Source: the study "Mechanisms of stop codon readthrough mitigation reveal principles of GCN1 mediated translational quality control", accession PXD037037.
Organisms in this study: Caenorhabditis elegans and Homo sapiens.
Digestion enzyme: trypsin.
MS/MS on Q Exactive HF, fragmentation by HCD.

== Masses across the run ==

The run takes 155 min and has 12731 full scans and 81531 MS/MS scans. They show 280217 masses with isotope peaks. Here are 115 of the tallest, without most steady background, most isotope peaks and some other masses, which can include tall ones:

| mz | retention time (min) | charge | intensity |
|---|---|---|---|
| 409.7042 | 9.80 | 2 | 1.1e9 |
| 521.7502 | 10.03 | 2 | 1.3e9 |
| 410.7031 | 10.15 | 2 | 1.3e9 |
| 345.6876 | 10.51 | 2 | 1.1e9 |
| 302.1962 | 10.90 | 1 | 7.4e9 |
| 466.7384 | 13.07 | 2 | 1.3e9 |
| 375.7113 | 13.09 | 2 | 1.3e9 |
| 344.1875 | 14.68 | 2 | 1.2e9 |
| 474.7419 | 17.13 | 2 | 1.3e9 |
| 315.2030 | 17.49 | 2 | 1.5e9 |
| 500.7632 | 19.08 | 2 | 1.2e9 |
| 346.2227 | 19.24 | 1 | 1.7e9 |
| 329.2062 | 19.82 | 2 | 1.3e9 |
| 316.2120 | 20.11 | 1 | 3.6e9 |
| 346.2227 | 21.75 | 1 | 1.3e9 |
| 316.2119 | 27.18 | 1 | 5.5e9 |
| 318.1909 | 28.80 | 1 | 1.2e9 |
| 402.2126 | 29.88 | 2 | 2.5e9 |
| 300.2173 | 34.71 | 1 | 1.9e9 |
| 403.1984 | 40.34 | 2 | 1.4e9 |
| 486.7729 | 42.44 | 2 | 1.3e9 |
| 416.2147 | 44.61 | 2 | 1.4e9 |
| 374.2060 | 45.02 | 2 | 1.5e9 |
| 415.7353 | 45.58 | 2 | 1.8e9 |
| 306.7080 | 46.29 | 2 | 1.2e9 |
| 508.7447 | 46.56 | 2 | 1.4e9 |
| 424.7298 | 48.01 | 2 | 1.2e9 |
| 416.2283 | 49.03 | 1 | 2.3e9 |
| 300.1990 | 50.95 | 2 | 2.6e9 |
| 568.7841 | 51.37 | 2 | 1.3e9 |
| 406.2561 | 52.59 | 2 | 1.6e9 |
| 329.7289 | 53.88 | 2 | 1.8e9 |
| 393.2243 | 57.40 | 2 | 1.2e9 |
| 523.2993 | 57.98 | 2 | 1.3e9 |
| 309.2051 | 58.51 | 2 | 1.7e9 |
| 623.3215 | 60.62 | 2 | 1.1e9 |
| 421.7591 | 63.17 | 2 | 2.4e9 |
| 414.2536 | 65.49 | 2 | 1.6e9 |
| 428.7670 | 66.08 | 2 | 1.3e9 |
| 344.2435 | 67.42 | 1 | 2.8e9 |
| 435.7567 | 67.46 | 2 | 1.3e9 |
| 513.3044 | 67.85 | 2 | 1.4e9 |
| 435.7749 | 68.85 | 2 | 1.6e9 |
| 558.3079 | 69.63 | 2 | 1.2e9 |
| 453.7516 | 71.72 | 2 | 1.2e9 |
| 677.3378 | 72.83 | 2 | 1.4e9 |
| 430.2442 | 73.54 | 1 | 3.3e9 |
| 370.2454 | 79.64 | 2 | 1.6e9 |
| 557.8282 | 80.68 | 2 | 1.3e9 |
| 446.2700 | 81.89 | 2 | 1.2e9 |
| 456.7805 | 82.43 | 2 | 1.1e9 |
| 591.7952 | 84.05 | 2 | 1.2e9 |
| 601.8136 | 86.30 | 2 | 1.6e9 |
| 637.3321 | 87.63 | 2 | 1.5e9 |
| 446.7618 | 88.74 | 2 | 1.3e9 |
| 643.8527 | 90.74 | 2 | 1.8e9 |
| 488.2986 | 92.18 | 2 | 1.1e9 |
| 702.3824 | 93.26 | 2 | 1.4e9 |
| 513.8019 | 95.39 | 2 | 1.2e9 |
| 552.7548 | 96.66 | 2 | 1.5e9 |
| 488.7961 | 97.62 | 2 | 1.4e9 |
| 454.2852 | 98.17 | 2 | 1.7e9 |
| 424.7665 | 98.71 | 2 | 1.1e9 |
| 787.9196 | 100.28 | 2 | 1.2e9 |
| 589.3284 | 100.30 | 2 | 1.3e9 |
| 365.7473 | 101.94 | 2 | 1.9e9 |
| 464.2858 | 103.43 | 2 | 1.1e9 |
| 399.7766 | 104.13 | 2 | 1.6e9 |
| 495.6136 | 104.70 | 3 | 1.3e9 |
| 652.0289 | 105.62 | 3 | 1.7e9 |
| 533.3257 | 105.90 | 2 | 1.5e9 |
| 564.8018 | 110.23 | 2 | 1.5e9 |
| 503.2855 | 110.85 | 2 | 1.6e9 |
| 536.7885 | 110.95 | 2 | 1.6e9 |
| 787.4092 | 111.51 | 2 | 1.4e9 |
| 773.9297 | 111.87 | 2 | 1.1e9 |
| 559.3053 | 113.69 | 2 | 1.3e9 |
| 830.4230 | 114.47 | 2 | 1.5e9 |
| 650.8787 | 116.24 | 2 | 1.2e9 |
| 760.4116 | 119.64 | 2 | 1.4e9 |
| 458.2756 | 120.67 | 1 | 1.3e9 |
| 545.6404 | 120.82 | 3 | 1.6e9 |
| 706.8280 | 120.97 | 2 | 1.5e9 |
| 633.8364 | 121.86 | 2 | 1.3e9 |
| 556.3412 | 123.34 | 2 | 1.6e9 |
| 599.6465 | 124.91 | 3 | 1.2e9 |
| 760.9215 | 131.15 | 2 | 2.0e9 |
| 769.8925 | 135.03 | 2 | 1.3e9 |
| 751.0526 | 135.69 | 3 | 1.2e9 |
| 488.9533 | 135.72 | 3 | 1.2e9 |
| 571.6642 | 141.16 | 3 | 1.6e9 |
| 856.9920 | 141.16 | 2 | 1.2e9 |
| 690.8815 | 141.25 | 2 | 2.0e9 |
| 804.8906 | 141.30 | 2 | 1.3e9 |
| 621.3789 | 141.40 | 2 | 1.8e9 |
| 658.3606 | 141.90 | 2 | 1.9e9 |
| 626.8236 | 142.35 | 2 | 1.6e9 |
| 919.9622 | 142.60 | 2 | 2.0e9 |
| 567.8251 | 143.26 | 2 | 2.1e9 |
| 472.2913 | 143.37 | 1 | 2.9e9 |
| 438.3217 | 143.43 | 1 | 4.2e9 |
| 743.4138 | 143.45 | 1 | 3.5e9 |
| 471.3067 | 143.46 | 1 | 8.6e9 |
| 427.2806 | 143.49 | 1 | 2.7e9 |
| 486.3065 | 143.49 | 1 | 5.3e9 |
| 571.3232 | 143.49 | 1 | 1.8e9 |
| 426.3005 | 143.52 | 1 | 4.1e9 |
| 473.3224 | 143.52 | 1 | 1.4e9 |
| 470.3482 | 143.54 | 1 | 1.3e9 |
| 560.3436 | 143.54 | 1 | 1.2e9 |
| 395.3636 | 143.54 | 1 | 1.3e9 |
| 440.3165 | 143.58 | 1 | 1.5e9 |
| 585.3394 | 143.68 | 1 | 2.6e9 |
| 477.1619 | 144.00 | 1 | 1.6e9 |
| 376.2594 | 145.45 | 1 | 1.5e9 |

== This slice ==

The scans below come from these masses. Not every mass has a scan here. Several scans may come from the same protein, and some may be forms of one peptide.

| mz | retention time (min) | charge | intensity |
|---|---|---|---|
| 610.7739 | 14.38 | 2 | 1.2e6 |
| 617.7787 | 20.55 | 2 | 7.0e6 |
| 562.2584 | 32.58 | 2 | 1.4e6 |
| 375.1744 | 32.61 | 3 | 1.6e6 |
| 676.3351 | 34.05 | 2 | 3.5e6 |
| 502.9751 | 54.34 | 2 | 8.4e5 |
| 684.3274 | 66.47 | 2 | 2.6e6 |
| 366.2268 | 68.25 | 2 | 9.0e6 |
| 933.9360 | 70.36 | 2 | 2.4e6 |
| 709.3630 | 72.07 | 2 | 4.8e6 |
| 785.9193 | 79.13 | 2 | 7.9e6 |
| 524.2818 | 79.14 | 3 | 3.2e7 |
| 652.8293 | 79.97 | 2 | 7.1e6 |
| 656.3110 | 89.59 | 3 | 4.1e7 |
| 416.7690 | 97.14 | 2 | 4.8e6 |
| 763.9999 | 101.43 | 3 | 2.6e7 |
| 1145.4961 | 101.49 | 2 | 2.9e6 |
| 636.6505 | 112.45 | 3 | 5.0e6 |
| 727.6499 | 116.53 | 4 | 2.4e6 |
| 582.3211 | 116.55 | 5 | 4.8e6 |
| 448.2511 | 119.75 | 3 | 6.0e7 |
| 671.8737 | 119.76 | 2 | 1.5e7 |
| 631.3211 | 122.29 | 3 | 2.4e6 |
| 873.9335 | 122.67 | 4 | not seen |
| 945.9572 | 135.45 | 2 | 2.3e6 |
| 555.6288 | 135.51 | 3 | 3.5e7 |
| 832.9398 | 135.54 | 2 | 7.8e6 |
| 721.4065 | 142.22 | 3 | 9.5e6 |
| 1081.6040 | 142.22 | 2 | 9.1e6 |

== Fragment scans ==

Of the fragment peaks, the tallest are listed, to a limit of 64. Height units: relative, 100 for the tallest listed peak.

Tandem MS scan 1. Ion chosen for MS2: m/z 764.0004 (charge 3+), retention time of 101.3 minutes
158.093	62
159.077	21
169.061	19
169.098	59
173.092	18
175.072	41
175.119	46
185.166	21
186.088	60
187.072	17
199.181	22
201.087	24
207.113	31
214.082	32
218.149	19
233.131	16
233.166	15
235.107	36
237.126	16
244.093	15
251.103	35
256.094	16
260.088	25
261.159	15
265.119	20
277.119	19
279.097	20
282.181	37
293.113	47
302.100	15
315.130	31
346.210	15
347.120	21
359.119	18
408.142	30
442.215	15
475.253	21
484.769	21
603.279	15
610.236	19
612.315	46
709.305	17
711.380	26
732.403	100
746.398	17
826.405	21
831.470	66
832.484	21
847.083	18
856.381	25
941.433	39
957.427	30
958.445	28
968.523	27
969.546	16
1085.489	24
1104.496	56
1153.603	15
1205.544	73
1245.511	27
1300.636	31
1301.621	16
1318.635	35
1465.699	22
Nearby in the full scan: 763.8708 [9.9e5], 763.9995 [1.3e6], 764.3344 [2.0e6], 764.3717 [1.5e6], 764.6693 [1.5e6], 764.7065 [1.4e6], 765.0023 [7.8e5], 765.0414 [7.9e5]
Peak annotations: 218.149 is y2, 346.210 is y3, 475.253 is y4, 612.315 is y5, 711.380 is y6, 826.405 is y7, 941.433 is y8, 1104.496 is y9, 1205.544 is y10, 603.279 is y10²⁺, 1318.635 is y11, 1465.699 is y12, 175.072 is b2, 347.120 is b4, 214.082 is b3-H2O, 244.093 is internal GDA, 260.088 is internal SGD, 302.100 is internal DAD, 359.119 is internal GDAD, 408.142 is internal DYE
Interpretation: SSGDADYEFLTYDDVHEQAK - 0.99
From: Long-chain-fatty-acid--CoA ligase (acs-5, Q9XWD1)

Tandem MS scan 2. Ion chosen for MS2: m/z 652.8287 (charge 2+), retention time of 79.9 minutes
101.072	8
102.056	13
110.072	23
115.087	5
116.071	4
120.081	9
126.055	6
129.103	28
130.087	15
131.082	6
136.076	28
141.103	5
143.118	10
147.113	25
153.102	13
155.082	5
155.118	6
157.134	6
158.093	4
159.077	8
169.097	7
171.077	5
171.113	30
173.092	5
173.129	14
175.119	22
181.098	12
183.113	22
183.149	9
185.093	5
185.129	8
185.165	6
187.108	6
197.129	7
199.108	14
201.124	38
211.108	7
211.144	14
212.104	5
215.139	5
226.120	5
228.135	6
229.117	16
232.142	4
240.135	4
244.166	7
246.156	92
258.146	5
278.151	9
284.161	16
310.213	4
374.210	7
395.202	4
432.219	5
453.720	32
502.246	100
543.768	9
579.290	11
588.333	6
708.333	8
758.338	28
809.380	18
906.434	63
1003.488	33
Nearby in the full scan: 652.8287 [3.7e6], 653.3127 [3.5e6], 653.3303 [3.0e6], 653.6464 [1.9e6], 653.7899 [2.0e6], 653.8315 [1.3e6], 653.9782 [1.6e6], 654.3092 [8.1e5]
Peak annotations: 175.119 is y1, 246.156 is y2, 432.219 is y4, 579.290 is y5, 708.333 is y6, 809.380 is y7, 906.434 is y8, 453.720 is y8²⁺, 1003.488 is y9, 502.246 is y9²⁺, 201.124 is b2, 158.093 is y1-NH3, 543.768 is y10-H2O²⁺, 183.113 is b2-H2O, 284.161 is b3-H2O, 173.129 is a2, 171.113 is internal TP-CO, 181.098 is internal TP-H2O, 199.108 is internal TP, 102.056 is immonium E, 120.081 is immonium F
Interpretation: LSTPPTEFADAR - 0.99
From: Protein lilliputian (spat-2, A0A1I6CM87)

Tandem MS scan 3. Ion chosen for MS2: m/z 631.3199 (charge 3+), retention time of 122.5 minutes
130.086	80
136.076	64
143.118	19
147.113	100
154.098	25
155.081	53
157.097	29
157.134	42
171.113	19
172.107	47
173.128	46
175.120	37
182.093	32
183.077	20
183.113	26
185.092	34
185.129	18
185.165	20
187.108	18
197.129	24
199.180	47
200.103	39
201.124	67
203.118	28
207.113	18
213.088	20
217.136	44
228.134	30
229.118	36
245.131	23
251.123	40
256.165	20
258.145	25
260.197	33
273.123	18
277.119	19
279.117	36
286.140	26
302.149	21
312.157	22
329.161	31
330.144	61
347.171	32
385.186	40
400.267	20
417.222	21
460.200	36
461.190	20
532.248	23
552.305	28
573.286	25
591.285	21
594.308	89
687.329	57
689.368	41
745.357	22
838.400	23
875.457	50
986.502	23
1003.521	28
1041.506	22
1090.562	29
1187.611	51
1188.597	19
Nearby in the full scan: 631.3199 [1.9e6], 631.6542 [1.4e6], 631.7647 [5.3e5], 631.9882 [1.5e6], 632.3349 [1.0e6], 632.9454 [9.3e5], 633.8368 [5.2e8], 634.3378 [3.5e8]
Peak annotations: 147.113 is y1, 260.197 is y2, 552.305 is y4, 689.368 is y5, 875.457 is y7, 1003.521 is y8, 1090.562 is y9, 1187.611 is y10, 594.308 is y10²⁺, 200.103 is b2, 347.171 is b3, 130.086 is y1-NH3, 986.502 is y8-NH3, 182.093 is b2-H2O, 183.077 is b2-NH3, 329.161 is b3-H2O, 330.144 is b3-NH3, 460.200 is b4-H2O, 461.190 is b4-NH3, 573.286 is b5-H2O, 687.329 is b6-H2O, 172.107 is a2, 157.097 is internal PS-CO, 185.092 is internal PS, 187.108 is internal SV, 217.136 is internal ML-CO, 228.134 is internal LN, 245.131 is internal ML, 251.123 is internal FM-CO, 279.117 is internal FM, 136.076 is immonium Y
Interpretation: QAFMLNPSQSVHEYLK - 0.99
From: Elongation factor Ts, mitochondrial (tsfm-1, Q20819)

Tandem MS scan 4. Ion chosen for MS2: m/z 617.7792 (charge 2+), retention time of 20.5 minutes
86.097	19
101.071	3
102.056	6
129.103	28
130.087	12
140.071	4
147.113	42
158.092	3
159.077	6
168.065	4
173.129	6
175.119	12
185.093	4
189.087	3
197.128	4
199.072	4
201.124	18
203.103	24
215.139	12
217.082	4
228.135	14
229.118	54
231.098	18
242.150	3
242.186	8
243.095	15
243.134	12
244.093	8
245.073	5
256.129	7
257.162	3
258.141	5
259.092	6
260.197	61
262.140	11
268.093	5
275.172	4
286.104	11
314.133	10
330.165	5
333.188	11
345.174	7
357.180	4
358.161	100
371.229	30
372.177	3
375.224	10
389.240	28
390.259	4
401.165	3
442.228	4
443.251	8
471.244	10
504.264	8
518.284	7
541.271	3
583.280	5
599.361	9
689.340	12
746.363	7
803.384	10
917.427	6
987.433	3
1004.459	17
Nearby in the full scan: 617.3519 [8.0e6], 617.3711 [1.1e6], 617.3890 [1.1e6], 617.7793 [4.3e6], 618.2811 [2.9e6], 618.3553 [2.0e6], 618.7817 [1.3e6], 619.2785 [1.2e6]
Peak annotations: 175.119 is y1, 333.188 is y3, 689.340 is y6, 345.174 is y6²⁺, 746.363 is y7, 803.384 is y8, 917.427 is y9, 1004.459 is y10, 231.098 is b2, 158.092 is y1-NH3, 987.433 is y10-NH3, 203.103 is a2, 102.056 is immonium E
Interpretation: TESNGGPC[+57.0215]VGTR - 0.99
From: Long-chain-fatty-acid--CoA ligase (acs-5, Q9XWD1)

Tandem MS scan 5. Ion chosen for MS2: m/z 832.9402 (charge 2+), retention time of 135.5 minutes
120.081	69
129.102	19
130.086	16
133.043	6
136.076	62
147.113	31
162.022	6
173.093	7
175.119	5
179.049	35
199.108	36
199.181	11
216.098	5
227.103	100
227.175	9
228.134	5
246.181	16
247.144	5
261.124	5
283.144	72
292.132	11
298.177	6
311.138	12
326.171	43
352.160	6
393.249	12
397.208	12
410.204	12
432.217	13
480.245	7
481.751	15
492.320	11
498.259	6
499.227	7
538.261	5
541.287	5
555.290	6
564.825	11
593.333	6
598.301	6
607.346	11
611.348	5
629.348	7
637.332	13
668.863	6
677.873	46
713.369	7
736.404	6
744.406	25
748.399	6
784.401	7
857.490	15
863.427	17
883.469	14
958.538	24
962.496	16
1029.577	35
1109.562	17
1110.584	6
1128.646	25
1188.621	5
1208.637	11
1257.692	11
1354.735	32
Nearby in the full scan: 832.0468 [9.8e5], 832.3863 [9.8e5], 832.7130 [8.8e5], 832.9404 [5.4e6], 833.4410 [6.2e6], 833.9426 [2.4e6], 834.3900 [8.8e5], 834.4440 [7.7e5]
Peak annotations: 147.113 is y1, 246.181 is y2, 393.249 is y3, 492.320 is y4, 607.346 is y5, 744.406 is y6, 857.490 is y7, 958.538 is y8, 1029.577 is y9, 1128.646 is y10, 564.825 is y10²⁺, 1257.692 is y11, 629.348 is y11²⁺, 1354.735 is y12, 677.873 is y12²⁺, 311.138 is b2, 129.102 is y1-H2O, 130.086 is y1-NH3, 668.863 is y12-H2O²⁺, 283.144 is a2, 173.093 is internal AT, 199.108 is internal PE-CO, 227.103 is internal PE, 247.144 is internal VF, 261.124 is internal YP, 326.171 is internal PEV, 352.160 is internal HDV, 397.208 is internal PEVA, 498.259 is internal PEVAT, 499.227 is internal HDVF, 120.081 is immonium F, 136.076 is immonium Y
Interpretation: FYPEVATLHDVFVK - 0.99
From: Long-chain-fatty-acid--CoA ligase (acs-5, Q9XWD1)

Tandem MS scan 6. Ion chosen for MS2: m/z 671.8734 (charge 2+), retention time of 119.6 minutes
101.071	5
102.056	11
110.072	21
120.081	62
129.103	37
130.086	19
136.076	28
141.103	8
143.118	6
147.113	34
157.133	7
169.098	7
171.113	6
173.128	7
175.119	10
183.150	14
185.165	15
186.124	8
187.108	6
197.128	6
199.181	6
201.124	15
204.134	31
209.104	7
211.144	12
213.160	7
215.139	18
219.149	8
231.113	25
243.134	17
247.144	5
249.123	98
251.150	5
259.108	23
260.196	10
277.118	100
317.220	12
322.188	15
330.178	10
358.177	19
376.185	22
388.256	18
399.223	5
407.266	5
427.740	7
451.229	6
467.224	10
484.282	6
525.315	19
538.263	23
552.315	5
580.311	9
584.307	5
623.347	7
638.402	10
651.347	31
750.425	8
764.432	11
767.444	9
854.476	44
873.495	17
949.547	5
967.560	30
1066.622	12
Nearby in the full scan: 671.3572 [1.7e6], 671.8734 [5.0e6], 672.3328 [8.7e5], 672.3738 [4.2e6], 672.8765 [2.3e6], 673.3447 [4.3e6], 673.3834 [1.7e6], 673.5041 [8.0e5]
Peak annotations: 147.113 is y1, 204.134 is y2, 317.220 is y3, 388.256 is y4, 525.315 is y5, 638.402 is y6, 767.444 is y7, 854.476 is y8, 427.740 is y8²⁺, 967.560 is y9, 484.282 is y9²⁺, 1066.622 is y10, 277.118 is b2, 376.185 is b3, 129.103 is y1-H2O, 130.086 is y1-NH3, 186.124 is y2-H2O, 187.108 is y2-NH3, 750.425 is y7-NH3, 949.547 is y9-H2O, 259.108 is b2-H2O, 358.177 is b3-H2O, 102.056 is a1, 249.123 is a2, 143.118 is internal IG-CO, 171.113 is internal IG, 173.128 is internal LS-CO, 185.165 is internal VL-CO, 201.124 is internal LS, 209.104 is internal HA, 213.160 is internal VL, 215.139 is internal EL-CO, 219.149 is internal FV-CO, 243.134 is internal EL, 247.144 is internal FV, 251.150 is internal LH, 322.188 is internal LHA, 451.229 is internal ELHA, 467.224 is internal SELH, 110.072 is immonium H, 120.081 is immonium F
Interpretation: EFVLSELHAIGK - 0.99
From: Long-chain-fatty-acid--CoA ligase (acs-5, Q9XWD1)

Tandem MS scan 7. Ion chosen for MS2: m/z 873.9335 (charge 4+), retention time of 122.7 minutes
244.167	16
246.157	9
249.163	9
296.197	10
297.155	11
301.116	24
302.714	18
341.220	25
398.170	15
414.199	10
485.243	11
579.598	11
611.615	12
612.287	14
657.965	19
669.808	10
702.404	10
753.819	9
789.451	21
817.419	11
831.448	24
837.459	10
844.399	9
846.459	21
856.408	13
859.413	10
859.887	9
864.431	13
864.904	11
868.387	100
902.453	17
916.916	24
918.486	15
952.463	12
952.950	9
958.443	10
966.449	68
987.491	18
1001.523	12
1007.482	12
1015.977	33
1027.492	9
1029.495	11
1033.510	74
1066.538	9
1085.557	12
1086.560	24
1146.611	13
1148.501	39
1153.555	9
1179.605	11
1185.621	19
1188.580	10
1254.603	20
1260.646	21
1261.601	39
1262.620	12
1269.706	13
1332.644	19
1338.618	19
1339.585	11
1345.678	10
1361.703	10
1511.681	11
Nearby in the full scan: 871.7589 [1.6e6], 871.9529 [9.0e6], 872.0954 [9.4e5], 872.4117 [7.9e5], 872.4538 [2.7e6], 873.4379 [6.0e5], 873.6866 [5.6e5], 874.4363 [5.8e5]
Peak annotations: 702.404 is y6, 789.451 is y7, 918.486 is y8, 1033.510 is y9, 1146.611 is y10, 1260.646 is y11, 1361.703 is y12, 864.431 is y24³⁺, 1029.495 is b9, 612.287 is b11²⁺, 1338.618 is b12, 669.808 is b12²⁺, 868.387 is b16²⁺, 916.916 is b17²⁺, 611.615 is b17³⁺, 966.449 is b18²⁺, 1015.977 is b19²⁺, 398.170 is b4-H2O, 859.887 is b16-NH3²⁺, 1007.482 is b19-NH3²⁺, 296.197 is internal PVV, 301.116 is internal NAD
Interpretation: TQEGLRSQEGHDPNADPVVVTNIDESETALLR as its M+2 isotope - 0.90
From: Elongation factor Ts, mitochondrial (tsfm-1, Q20819)

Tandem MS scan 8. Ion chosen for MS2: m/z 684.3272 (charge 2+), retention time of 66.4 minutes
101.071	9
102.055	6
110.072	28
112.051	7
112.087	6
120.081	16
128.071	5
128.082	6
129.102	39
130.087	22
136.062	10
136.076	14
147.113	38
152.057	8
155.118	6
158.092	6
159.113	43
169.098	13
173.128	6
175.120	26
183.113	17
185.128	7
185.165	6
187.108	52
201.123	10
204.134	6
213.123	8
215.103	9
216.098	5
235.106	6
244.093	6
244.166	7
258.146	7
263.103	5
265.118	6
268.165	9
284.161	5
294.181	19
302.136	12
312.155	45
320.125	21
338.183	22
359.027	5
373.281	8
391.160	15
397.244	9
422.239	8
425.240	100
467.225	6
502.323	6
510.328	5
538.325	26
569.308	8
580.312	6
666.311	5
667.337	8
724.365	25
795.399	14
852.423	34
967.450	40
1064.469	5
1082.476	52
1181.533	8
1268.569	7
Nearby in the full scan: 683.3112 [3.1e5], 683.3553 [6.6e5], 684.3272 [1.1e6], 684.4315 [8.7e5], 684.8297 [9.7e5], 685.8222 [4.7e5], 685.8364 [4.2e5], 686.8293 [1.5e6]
Peak annotations: 175.120 is y1, 338.183 is y2, 467.225 is y3, 580.312 is y4, 667.337 is y5, 724.365 is y6, 795.399 is y7, 852.423 is y8, 967.450 is y9, 1082.476 is y10, 1181.533 is y11, 1268.569 is y12, 187.108 is b2, 158.092 is y1-NH3, 1064.469 is y10-H2O, 169.098 is b2-H2O, 268.165 is b3-H2O, 159.113 is a2, 216.098 is internal AGS, 244.093 is internal DGA, 258.146 is internal GSI, 302.136 is internal SVD, 102.055 is immonium E, 112.087 is immonium R-NH3, 136.076 is immonium Y
Interpretation: VSVDDGAGSIEYR - 0.99
From: rRNA 2'-O-methyltransferase fibrillarin (fib-1, Q22053)

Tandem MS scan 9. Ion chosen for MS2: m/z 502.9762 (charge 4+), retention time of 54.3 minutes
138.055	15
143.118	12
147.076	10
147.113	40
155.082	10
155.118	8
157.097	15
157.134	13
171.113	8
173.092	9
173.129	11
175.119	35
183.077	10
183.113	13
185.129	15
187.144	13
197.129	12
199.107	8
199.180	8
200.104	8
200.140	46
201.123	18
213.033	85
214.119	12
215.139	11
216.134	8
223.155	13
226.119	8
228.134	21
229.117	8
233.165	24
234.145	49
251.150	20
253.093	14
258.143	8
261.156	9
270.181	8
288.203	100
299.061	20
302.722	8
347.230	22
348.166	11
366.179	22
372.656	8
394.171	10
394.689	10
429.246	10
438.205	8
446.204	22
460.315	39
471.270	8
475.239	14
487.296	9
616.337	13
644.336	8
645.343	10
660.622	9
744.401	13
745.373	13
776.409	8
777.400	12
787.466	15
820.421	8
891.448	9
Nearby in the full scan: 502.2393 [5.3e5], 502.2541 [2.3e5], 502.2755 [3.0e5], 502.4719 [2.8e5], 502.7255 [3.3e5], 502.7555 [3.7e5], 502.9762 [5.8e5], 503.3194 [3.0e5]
Peak annotations: none
Interpretation: no reliable match

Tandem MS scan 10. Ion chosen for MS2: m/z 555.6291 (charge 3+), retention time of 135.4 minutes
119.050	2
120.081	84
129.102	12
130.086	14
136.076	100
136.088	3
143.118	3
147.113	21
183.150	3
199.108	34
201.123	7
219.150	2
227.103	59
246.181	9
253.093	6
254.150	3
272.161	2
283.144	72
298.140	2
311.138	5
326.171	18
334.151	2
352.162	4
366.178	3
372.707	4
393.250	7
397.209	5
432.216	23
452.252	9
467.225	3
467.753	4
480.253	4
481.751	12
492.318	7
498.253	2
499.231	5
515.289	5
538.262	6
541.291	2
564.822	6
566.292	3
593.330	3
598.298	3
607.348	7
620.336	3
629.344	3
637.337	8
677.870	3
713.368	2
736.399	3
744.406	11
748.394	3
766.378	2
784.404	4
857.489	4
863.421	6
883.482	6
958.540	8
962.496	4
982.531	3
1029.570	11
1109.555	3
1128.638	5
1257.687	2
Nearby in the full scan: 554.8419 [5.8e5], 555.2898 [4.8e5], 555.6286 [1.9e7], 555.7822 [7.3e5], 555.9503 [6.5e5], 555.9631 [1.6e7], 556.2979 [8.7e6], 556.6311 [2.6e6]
Same neutral mass as scan 5, in a different charge state and at about the same time. Shared peaks include that scan's y7, y8, y9, y10, y10²⁺, y11, y11²⁺ and y12²⁺.
Peak annotations: 147.113 is y1, 246.181 is y2, 393.250 is y3, 492.318 is y4, 607.348 is y5, 744.406 is y6, 372.707 is y6²⁺, 857.489 is y7, 958.540 is y8, 1029.570 is y9, 515.289 is y9²⁺, 1128.638 is y10, 564.822 is y10²⁺, 1257.687 is y11, 629.344 is y11²⁺, 677.870 is y12²⁺, 452.252 is y12³⁺, 311.138 is b2, 129.102 is y1-H2O, 130.086 is y1-NH3, 620.336 is y11-H2O²⁺, 283.144 is a2, 199.108 is internal PE-CO, 227.103 is internal PE, 253.093 is internal HD, 254.150 is internal VAT-H2O, 272.161 is internal VAT, 326.171 is internal PEV, 352.162 is internal HDV, 366.178 is internal LHD, 397.209 is internal PEVA, 467.225 is internal TLHD, 498.253 is internal PEVAT, 499.231 is internal HDVF, 120.081 is immonium F, 136.076 is immonium Y
Interpretation: FYPEVATLHDVFVK - 0.99
From: Long-chain-fatty-acid--CoA ligase (acs-5, Q9XWD1)

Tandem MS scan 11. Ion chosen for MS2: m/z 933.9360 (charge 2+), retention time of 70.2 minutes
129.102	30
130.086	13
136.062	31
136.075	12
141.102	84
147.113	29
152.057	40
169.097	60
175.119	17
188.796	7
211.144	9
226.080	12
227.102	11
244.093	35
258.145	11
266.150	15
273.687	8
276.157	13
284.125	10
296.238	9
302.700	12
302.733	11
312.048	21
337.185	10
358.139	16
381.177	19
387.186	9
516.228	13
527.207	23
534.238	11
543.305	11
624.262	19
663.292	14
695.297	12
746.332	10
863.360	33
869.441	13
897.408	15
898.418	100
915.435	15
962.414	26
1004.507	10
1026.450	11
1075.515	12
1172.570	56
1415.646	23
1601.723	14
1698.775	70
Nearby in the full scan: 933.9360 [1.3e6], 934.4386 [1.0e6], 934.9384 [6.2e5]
Peak annotations: 147.113 is y1, 276.157 is y2, 534.238 is y4, 663.292 is y5, 863.360 is y7, 1075.515 is y9, 1172.570 is y10, 1415.646 is y12, 1601.723 is y14, 1698.775 is y15, 898.418 is y16²⁺, 169.097 is b2, 266.150 is b3, 337.185 is b4, 695.297 is b7, 1004.507 is b10, 129.102 is y1-H2O, 130.086 is y1-NH3, 258.145 is y2-H2O, 387.186 is y3-H2O, 516.228 is y4-H2O, 141.102 is a2, 211.144 is internal PI, 226.080 is internal NE-H2O, 227.102 is internal EP, 244.093 is internal NE, 284.125 is internal PAD, 381.177 is internal PPAD, 527.207 is internal PADNE, 624.262 is internal PPADNE
Interpretation: APPADNEPIVAEEEEEK - 0.99
From: Protein lilliputian (spat-2, A0A1I6CM87)

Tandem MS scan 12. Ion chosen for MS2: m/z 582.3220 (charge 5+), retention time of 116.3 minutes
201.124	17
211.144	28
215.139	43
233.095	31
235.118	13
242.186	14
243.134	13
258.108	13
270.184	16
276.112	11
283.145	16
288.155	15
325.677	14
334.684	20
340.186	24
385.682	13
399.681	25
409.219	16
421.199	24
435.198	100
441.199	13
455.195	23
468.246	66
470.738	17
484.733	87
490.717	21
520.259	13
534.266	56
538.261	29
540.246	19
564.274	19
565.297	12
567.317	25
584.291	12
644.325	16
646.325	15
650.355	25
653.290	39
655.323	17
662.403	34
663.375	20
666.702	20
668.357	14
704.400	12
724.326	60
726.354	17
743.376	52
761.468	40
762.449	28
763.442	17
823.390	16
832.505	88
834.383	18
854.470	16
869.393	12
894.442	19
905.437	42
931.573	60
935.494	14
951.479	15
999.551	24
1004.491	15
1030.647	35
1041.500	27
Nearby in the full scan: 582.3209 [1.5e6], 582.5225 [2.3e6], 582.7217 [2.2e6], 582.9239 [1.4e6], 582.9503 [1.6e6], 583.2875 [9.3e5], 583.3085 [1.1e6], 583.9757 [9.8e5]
Peak annotations: 662.403 is y5, 761.468 is y6, 832.505 is y7, 931.573 is y8, 1030.647 is y9, 999.551 is y17²⁺, 666.702 is y17³⁺, 211.144 is b2, 340.186 is b3, 468.246 is b4, 567.317 is b5, 668.357 is b6, 650.355 is b6-H2O, 763.442 is b7-H2O, 270.184 is internal AVV
Interpretation: PLEQVTLEPYERDHAVVVAVYRPVK - 0.90
From: rRNA 2'-O-methyltransferase fibrillarin (fib-1, Q22053)

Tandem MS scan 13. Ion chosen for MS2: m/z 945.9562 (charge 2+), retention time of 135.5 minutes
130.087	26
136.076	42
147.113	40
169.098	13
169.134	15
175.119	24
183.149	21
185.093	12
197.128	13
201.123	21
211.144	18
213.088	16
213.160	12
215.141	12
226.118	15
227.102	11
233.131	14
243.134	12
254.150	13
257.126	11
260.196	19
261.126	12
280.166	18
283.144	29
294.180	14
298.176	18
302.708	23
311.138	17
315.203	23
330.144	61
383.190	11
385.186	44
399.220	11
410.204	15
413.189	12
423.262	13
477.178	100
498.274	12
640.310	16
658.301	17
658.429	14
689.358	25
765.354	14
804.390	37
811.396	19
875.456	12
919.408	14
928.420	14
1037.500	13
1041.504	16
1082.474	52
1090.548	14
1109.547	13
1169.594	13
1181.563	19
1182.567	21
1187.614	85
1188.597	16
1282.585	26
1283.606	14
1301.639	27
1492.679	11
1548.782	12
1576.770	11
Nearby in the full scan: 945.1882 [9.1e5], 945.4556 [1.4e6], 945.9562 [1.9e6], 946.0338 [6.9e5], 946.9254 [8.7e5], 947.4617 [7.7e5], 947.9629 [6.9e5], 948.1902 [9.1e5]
Relative to scan 3, this peptide measures about 1.04 Da lighter. The peaks in common include that scan's y1, y2, y5, y7, y9 and y10.
Peak annotations: 147.113 is y1, 260.196 is y2, 423.262 is y3, 689.358 is y5, 875.456 is y7, 1090.548 is y9, 1187.614 is y10, 1301.639 is y11, 330.144 is b3, 477.178 is b4, 130.087 is y1-NH3, 1169.594 is y10-H2O, 640.310 is b6-CH4SO, 136.076 is immonium Y
Interpretation: [-17.0265]-QAFM[+15.9949]LNPSQSVHEYLK - 0.99
From: Elongation factor Ts, mitochondrial (tsfm-1, Q20819)

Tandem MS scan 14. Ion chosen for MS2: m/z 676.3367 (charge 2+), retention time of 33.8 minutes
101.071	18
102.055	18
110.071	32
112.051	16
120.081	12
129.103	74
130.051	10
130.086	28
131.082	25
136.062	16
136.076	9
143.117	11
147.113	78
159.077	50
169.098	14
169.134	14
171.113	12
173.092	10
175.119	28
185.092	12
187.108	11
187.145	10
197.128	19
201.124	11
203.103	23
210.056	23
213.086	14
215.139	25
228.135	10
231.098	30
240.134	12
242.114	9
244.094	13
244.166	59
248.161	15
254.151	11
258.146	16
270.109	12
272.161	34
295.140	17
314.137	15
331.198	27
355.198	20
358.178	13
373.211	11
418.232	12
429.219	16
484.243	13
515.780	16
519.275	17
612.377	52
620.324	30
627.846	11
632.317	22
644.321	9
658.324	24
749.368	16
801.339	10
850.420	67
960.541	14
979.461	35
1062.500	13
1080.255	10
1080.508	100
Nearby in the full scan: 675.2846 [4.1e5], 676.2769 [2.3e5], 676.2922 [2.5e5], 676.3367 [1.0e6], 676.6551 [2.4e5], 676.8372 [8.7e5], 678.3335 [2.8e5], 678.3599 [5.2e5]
Peak annotations: 147.113 is y1, 244.166 is y2, 331.198 is y3, 418.232 is y4, 519.275 is y5, 620.324 is y6, 749.368 is y7, 850.420 is y8, 979.461 is y9, 1080.508 is y10, 159.077 is b2, 272.161 is b3, 373.211 is b4, 129.103 is y1-H2O, 130.086 is y1-NH3, 1062.500 is y10-H2O, 254.151 is b3-H2O, 355.198 is b4-H2O, 484.243 is b5-H2O, 131.082 is a2, 143.117 is internal GI-CO, 171.113 is internal GI, 185.092 is internal SP, 187.145 is internal IT-CO, 197.128 is internal IT-H2O, 203.103 is internal TT, 213.086 is internal TE-H2O, 215.139 is internal IT, 231.098 is internal TE, 102.055 is immonium E
Interpretation: TGITETETTSSPK - 0.99
From: Thioredoxin domain-containing protein (sco-1, Q17557)

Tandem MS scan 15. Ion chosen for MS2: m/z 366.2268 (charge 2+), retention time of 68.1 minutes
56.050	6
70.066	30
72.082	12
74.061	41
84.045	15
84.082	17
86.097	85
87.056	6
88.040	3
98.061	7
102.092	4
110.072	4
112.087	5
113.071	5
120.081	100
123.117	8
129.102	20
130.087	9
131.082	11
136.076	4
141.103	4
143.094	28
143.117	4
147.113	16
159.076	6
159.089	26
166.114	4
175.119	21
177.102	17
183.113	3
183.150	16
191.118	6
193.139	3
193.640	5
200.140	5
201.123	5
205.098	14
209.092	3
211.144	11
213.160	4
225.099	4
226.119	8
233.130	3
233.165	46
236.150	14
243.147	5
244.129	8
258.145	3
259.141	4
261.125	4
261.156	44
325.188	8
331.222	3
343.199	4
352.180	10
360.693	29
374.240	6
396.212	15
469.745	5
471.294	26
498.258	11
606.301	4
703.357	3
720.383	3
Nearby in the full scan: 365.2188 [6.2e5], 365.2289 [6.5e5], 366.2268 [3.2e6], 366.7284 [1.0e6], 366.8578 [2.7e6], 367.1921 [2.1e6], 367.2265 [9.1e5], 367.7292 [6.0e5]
Peak annotations: none
Interpretation: no confident match

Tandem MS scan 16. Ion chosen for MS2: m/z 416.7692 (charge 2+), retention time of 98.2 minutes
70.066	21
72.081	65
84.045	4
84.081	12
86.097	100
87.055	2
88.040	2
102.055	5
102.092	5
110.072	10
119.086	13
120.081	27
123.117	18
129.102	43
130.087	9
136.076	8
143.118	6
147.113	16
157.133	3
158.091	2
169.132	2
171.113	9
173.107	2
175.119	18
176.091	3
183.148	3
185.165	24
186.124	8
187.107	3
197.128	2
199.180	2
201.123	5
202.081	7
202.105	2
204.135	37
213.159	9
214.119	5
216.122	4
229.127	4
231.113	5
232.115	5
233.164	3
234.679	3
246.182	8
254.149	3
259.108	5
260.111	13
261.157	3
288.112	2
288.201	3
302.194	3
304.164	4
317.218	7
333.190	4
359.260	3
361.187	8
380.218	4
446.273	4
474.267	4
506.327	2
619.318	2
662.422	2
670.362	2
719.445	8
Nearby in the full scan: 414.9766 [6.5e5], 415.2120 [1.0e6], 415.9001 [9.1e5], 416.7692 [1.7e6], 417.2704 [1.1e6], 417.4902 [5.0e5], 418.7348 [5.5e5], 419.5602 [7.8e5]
Peak annotations: 147.113 is y1, 246.182 is y2, 359.260 is y3, 506.327 is y4, 662.422 is y6, 719.445 is y7, 171.113 is b2, 474.267 is b5, 129.102 is y1-H2O, 130.087 is y1-NH3, 143.118 is a2, 446.273 is a5, 185.165 is internal IV-CO, 213.159 is internal IV, 214.119 is internal GGV, 233.164 is internal FI-CO, 261.157 is internal FI, 304.164 is internal GVF, 361.187 is internal GGVF, 72.081 is immonium V, 84.081 is immonium K-NH3, 86.097 is immonium L/I, 120.081 is immonium F
Interpretation: LGGVFIVK - 0.99
From: rRNA 2'-O-methyltransferase fibrillarin (fib-1, Q22053)

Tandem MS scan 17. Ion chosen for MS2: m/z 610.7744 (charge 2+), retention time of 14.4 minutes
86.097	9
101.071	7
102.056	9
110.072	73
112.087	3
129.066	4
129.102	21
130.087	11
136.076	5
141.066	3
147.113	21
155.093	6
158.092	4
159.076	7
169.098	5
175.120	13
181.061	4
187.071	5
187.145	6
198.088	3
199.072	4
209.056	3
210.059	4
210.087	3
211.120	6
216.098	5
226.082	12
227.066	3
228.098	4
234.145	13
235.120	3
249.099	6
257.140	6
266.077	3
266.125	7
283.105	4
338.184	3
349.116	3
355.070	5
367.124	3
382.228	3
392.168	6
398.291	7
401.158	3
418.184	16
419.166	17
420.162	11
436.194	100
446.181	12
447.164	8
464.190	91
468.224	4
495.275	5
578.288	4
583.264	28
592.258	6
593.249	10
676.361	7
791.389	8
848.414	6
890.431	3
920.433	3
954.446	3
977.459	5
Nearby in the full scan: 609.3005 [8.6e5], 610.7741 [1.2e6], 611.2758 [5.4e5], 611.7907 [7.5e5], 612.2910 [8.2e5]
Peak annotations: 147.113 is y1, 234.145 is y2, 676.361 is y6, 791.389 is y7, 920.433 is y8, 977.459 is y9, 129.102 is y1-H2O, 130.087 is y1-NH3, 226.082 is b2-H2O, 227.066 is b2-NH3, 283.105 is b3-H2O, 102.056 is a1, 216.098 is a2, 86.097 is immonium L/I, 101.071 is immonium Q
Interpretation: ENGEDSQNLSK - 0.99
From: Protein lilliputian (spat-2, A0A1I6CM87)

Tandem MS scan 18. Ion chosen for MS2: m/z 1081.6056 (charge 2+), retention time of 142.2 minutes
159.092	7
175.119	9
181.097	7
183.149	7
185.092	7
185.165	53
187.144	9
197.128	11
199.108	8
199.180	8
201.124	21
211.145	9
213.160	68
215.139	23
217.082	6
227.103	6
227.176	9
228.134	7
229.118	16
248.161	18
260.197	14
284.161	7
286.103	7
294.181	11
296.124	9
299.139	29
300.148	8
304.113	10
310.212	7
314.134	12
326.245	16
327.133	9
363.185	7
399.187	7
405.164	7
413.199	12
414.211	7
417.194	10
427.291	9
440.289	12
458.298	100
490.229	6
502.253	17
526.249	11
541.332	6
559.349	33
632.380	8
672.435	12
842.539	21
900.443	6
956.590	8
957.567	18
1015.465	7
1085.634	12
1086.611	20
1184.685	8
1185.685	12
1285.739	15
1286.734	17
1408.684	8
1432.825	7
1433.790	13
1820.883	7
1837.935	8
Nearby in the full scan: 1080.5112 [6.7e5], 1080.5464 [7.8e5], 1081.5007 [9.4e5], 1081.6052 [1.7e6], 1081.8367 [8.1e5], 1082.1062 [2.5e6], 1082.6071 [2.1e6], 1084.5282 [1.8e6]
Peak annotations: 260.197 is y2, 458.298 is y4, 559.349 is y5, 672.435 is y6, 842.539 is y8, 956.590 is y9, 1085.634 is y10, 1184.685 is y11, 1285.739 is y12, 1432.825 is y13, 213.160 is b2, 326.245 is b3, 427.291 is b4, 440.289 is y4-H2O, 541.332 is y5-H2O, 185.165 is a2, 181.097 is internal TP-H2O, 187.144 is internal LT-CO, 197.128 is internal LT-H2O, 199.108 is internal TP, 199.180 is internal IL-CO, 201.124 is internal TV, 215.139 is internal LT, 217.082 is internal DT, 227.176 is internal IL, 229.118 is internal VE, 286.103 is internal TSD-H2O, 304.113 is internal TSD, 405.164 is internal TSDT, 1286.734 is y12 M+1
Interpretation: VILTSDTFTVENGLLTPTLK - 0.99
From: Long-chain-fatty-acid--CoA ligase (acs-5, Q9XWD1)

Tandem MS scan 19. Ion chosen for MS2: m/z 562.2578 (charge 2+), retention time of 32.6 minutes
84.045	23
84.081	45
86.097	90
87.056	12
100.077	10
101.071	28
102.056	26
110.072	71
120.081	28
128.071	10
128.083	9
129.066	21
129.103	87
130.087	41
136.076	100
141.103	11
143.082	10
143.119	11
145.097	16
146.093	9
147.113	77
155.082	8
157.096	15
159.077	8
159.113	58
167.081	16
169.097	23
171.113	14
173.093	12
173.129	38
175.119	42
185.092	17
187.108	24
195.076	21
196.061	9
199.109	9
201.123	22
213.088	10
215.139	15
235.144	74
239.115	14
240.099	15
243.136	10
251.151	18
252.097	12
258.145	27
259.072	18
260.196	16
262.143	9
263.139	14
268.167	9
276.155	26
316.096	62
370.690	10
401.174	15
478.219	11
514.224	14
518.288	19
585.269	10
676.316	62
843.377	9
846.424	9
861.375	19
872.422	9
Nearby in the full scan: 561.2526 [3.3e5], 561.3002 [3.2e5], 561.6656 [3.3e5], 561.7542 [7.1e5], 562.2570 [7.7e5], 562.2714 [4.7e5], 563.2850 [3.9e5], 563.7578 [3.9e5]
Peak annotations: 147.113 is y1, 262.143 is y2, 514.224 is y4, 585.269 is y5, 861.375 is y7, 263.139 is b2, 129.103 is y1-H2O, 130.087 is y1-NH3, 843.377 is y7-H2O, 235.144 is a2, 84.045 is immonium E-H2O, 84.081 is immonium K-NH3, 102.056 is immonium E, 110.072 is immonium H, 120.081 is immonium F, 136.076 is immonium Y
Interpretation: YVEFAHDDK - 0.98
From: Protein cab-1 (cab-1, Q93249)

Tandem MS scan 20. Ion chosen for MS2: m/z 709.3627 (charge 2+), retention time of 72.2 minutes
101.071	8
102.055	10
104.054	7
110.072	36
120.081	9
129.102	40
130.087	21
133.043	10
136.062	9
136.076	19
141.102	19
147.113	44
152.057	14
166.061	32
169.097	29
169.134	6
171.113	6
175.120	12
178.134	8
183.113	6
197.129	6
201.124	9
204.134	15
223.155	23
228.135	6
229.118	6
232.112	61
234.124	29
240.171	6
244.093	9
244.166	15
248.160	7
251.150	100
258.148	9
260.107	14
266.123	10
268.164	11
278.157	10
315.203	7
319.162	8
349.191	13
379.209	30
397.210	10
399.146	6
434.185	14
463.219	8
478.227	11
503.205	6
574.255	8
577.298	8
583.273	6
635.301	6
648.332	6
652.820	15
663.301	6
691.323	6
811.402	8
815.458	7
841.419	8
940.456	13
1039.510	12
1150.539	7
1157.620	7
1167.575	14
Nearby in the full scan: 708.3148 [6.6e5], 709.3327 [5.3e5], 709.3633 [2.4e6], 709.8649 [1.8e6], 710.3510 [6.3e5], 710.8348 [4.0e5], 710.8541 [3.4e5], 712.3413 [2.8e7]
Peak annotations: 147.113 is y1, 278.157 is y2, 349.191 is y3, 478.227 is y4, 577.298 is y5, 648.332 is y6, 811.402 is y7, 940.456 is y8, 1039.510 is y9, 1167.575 is y10, 652.820 is y11²⁺, 251.150 is b2, 379.209 is b3, 841.419 is b7, 129.102 is y1-H2O, 130.087 is y1-NH3, 1150.539 is y10-NH3, 223.155 is a2, 171.113 is internal AV, 201.124 is internal VE-CO, 228.135 is internal QV, 229.118 is internal VE, 266.123 is internal HQ, 463.219 is internal VEYA, 101.071 is immonium Q, 102.055 is immonium E, 104.054 is immonium M, 110.072 is immonium H, 136.076 is immonium Y
Interpretation: LHQVEYAVEAMK - 0.99
From: Proteasome subunit alpha type-1 (pas-6, O44156)

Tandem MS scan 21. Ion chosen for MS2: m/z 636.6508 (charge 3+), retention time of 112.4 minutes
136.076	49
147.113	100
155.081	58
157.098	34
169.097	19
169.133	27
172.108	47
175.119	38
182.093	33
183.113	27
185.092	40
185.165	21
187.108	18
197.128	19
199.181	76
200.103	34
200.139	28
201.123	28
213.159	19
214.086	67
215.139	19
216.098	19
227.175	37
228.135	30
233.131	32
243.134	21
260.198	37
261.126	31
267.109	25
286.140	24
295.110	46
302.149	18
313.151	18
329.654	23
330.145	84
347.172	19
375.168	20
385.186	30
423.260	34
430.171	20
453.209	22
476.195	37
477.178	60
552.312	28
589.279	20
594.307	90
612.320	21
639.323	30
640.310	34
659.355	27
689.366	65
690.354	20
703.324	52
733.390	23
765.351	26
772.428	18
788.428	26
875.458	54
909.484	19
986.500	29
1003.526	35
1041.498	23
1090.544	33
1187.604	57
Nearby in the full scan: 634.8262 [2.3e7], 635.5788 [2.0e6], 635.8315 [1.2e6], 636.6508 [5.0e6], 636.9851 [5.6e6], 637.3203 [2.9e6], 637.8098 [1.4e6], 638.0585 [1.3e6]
Against scan 3, the neutral mass is about 15.99 Da heavier. Shared peaks include that scan's y2, y4, y5, y7, y8, y9, y10 and y10²⁺.
Peak annotations: 147.113 is y1, 260.198 is y2, 423.260 is y3, 552.312 is y4, 689.366 is y5, 788.428 is y6, 875.458 is y7, 1003.526 is y8, 1090.544 is y9, 1187.604 is y10, 594.307 is y10²⁺, 200.103 is b2, 347.172 is b3, 986.500 is y8-NH3, 182.093 is b2-H2O, 330.145 is b3-NH3, 476.195 is b4-H2O, 477.178 is b4-NH3, 589.279 is b5-H2O, 703.324 is b6-H2O, 172.108 is a2, 157.098 is internal PS-CO, 169.097 is internal SV-H2O, 185.092 is internal PS, 187.108 is internal SV, 200.139 is internal LN-CO, 216.098 is internal SQ, 228.135 is internal LN, 233.131 is internal M[+15.9949]L-CO, 261.126 is internal M[+15.9949]L, 267.109 is internal HE, 295.110 is internal FM[+15.9949], 313.151 is internal PSQ, 375.168 is internal M[+15.9949]LN, 430.171 is internal HEY, 453.209 is internal SVHE, 136.076 is immonium Y
Interpretation: QAFM[+15.9949]LNPSQSVHEYLK - 0.99
From: Elongation factor Ts, mitochondrial (tsfm-1, Q20819)

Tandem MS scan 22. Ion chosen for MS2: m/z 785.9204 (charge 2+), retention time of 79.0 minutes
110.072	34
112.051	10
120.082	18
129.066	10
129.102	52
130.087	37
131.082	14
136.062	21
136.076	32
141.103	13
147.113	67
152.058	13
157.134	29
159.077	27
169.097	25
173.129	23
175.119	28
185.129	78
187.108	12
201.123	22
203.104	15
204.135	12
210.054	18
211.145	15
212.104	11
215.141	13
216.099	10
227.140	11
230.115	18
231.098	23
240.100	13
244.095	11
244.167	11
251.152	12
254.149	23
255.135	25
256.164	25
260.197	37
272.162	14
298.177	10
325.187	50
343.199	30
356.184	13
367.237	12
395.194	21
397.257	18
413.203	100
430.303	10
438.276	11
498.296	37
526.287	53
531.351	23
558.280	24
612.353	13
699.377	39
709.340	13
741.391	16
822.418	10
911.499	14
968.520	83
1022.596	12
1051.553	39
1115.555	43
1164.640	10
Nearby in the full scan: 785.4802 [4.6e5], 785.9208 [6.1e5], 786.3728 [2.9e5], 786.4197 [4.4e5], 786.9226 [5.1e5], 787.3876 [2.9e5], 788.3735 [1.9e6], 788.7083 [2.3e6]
Peak annotations: 147.113 is y1, 260.197 is y2, 397.257 is y3, 612.353 is y5, 741.391 is y6, 911.499 is y8, 968.520 is y9, 1115.555 is y10, 558.280 is y10²⁺, 185.129 is b2, 256.164 is b3, 343.199 is b4, 129.102 is y1-H2O, 130.087 is y1-NH3, 1051.553 is y10-CH4SO, 1164.640 is y11-CH4SO, 325.187 is b4-H2O, 438.276 is b5-H2O, 157.134 is a2, 131.082 is internal AS-CO, 159.077 is internal AS, 173.129 is internal SI-CO, 201.123 is internal SI, 212.104 is internal AAS-H2O, 216.099 is internal NT, 230.115 is internal AAS, 244.095 is internal EN, 251.152 is internal HI, 254.149 is internal ASI-H2O, 272.162 is internal ASI, 110.072 is immonium H
Interpretation: LAASIM[+15.9949]GGLENTHIK - 0.99
From: rRNA 2'-O-methyltransferase fibrillarin (fib-1, Q22053)

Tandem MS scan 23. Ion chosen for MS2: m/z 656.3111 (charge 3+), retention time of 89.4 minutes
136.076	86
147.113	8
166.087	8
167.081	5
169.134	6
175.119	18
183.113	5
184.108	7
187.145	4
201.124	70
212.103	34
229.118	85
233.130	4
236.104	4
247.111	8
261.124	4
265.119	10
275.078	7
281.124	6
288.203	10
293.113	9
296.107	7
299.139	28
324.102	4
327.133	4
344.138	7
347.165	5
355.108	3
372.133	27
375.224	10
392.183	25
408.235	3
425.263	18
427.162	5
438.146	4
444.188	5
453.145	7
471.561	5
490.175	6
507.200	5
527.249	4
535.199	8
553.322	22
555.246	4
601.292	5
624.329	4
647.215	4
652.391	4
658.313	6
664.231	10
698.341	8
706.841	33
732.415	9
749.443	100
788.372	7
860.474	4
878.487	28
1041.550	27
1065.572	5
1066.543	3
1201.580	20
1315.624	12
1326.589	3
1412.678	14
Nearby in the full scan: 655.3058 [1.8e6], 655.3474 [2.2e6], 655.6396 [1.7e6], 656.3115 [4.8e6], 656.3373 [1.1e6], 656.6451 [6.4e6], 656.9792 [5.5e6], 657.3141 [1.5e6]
Peak annotations: 175.119 is y1, 1315.624 is y11, 658.313 is y11²⁺, 1412.678 is y12, 706.841 is y12²⁺, 229.118 is b2, 555.246 is b5, 1326.589 is b12, 698.341 is y12-NH3²⁺, 201.124 is a2, 527.249 is a5, 392.183 is internal DLY, 136.076 is immonium Y
Interpretation: DLDPNPGDLYPESLEHR - 0.30
From: Protein Shroom2 (SHROOM2, Q13796, Homo sapiens), if the peptide is right

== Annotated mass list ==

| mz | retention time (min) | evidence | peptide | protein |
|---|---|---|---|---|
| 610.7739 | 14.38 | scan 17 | ENGEDSQNLSK | spat-2 |
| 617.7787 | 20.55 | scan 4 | TESNGGPC[+57.0215]VGTR | acs-5 |
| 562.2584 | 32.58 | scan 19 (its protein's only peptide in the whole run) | YVEFAHDDK | cab-1 (rests on one peptide) |
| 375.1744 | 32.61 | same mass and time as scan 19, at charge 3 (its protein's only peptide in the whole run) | YVEFAHDDK | cab-1 (rests on one peptide) |
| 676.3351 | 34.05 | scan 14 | TGITETETTSSPK | sco-1 |
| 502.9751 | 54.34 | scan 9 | no label | - |
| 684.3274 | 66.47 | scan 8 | VSVDDGAGSIEYR | fib-1 |
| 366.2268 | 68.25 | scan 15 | no label | - |
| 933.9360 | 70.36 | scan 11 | APPADNEPIVAEEEEEK | spat-2 |
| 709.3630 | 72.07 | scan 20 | LHQVEYAVEAMK | pas-6 |
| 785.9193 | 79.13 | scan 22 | LAASIM[+15.9949]GGLENTHIK | fib-1 |
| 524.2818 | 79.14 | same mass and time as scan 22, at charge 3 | LAASIM[+15.9949]GGLENTHIK | fib-1 |
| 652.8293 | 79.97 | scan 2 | LSTPPTEFADAR | spat-2 |
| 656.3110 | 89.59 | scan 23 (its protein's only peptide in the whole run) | DLDPNPGDLYPESLEHR (only a guess) | SHROOM2, if the peptide is right (rests on one peptide) |
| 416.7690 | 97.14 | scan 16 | LGGVFIVK | fib-1 |
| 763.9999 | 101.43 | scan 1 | SSGDADYEFLTYDDVHEQAK | acs-5 |
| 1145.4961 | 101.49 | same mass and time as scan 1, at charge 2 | SSGDADYEFLTYDDVHEQAK | acs-5 |
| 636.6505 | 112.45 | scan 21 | QAFM[+15.9949]LNPSQSVHEYLK | tsfm-1 |
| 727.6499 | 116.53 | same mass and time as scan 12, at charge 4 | PLEQVTLEPYERDHAVVVAVYRPVK | fib-1 |
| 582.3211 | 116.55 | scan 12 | PLEQVTLEPYERDHAVVVAVYRPVK | fib-1 |
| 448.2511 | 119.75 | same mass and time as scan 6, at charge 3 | EFVLSELHAIGK | acs-5 |
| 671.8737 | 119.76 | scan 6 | EFVLSELHAIGK | acs-5 |
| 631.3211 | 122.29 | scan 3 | QAFMLNPSQSVHEYLK | tsfm-1 |
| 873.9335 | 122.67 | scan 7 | TQEGLRSQEGHDPNADPVVVTNIDESETALLR as its M+2 isotope | tsfm-1 |
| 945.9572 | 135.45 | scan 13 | [-17.0265]-QAFM[+15.9949]LNPSQSVHEYLK | tsfm-1 |
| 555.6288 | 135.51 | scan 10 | FYPEVATLHDVFVK | acs-5 |
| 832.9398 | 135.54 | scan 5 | FYPEVATLHDVFVK | acs-5 |
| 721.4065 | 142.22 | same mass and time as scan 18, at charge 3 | VILTSDTFTVENGLLTPTLK | acs-5 |
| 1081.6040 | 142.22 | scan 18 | VILTSDTFTVENGLLTPTLK | acs-5 |

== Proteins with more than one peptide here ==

- Scans 1, 4, 5, 6, 10 and 18: 5 peptides of Long-chain-fatty-acid--CoA ligase (acs-5, Q9XWD1). These scans cover residues 68-81, 84-115, 620-631 and 644-663 of its 687 residues.
- Scans 2, 11 and 17: 3 peptides of Protein lilliputian (spat-2, A0A1I6CM87). These scans cover residues 471-481, 534-550 and 598-609 of its 950 residues.
- Scans 3, 7, 13 and 21: 2 peptides of Elongation factor Ts, mitochondrial (tsfm-1, Q20819). These scans cover residues 252-299 of its 316 residues.
- Scans 8, 12, 16 and 22: 4 peptides of rRNA 2'-O-methyltransferase fibrillarin (fib-1, Q22053). These scans cover residues 124-131, 154-166, 175-189 and 324-348 of its 352 residues.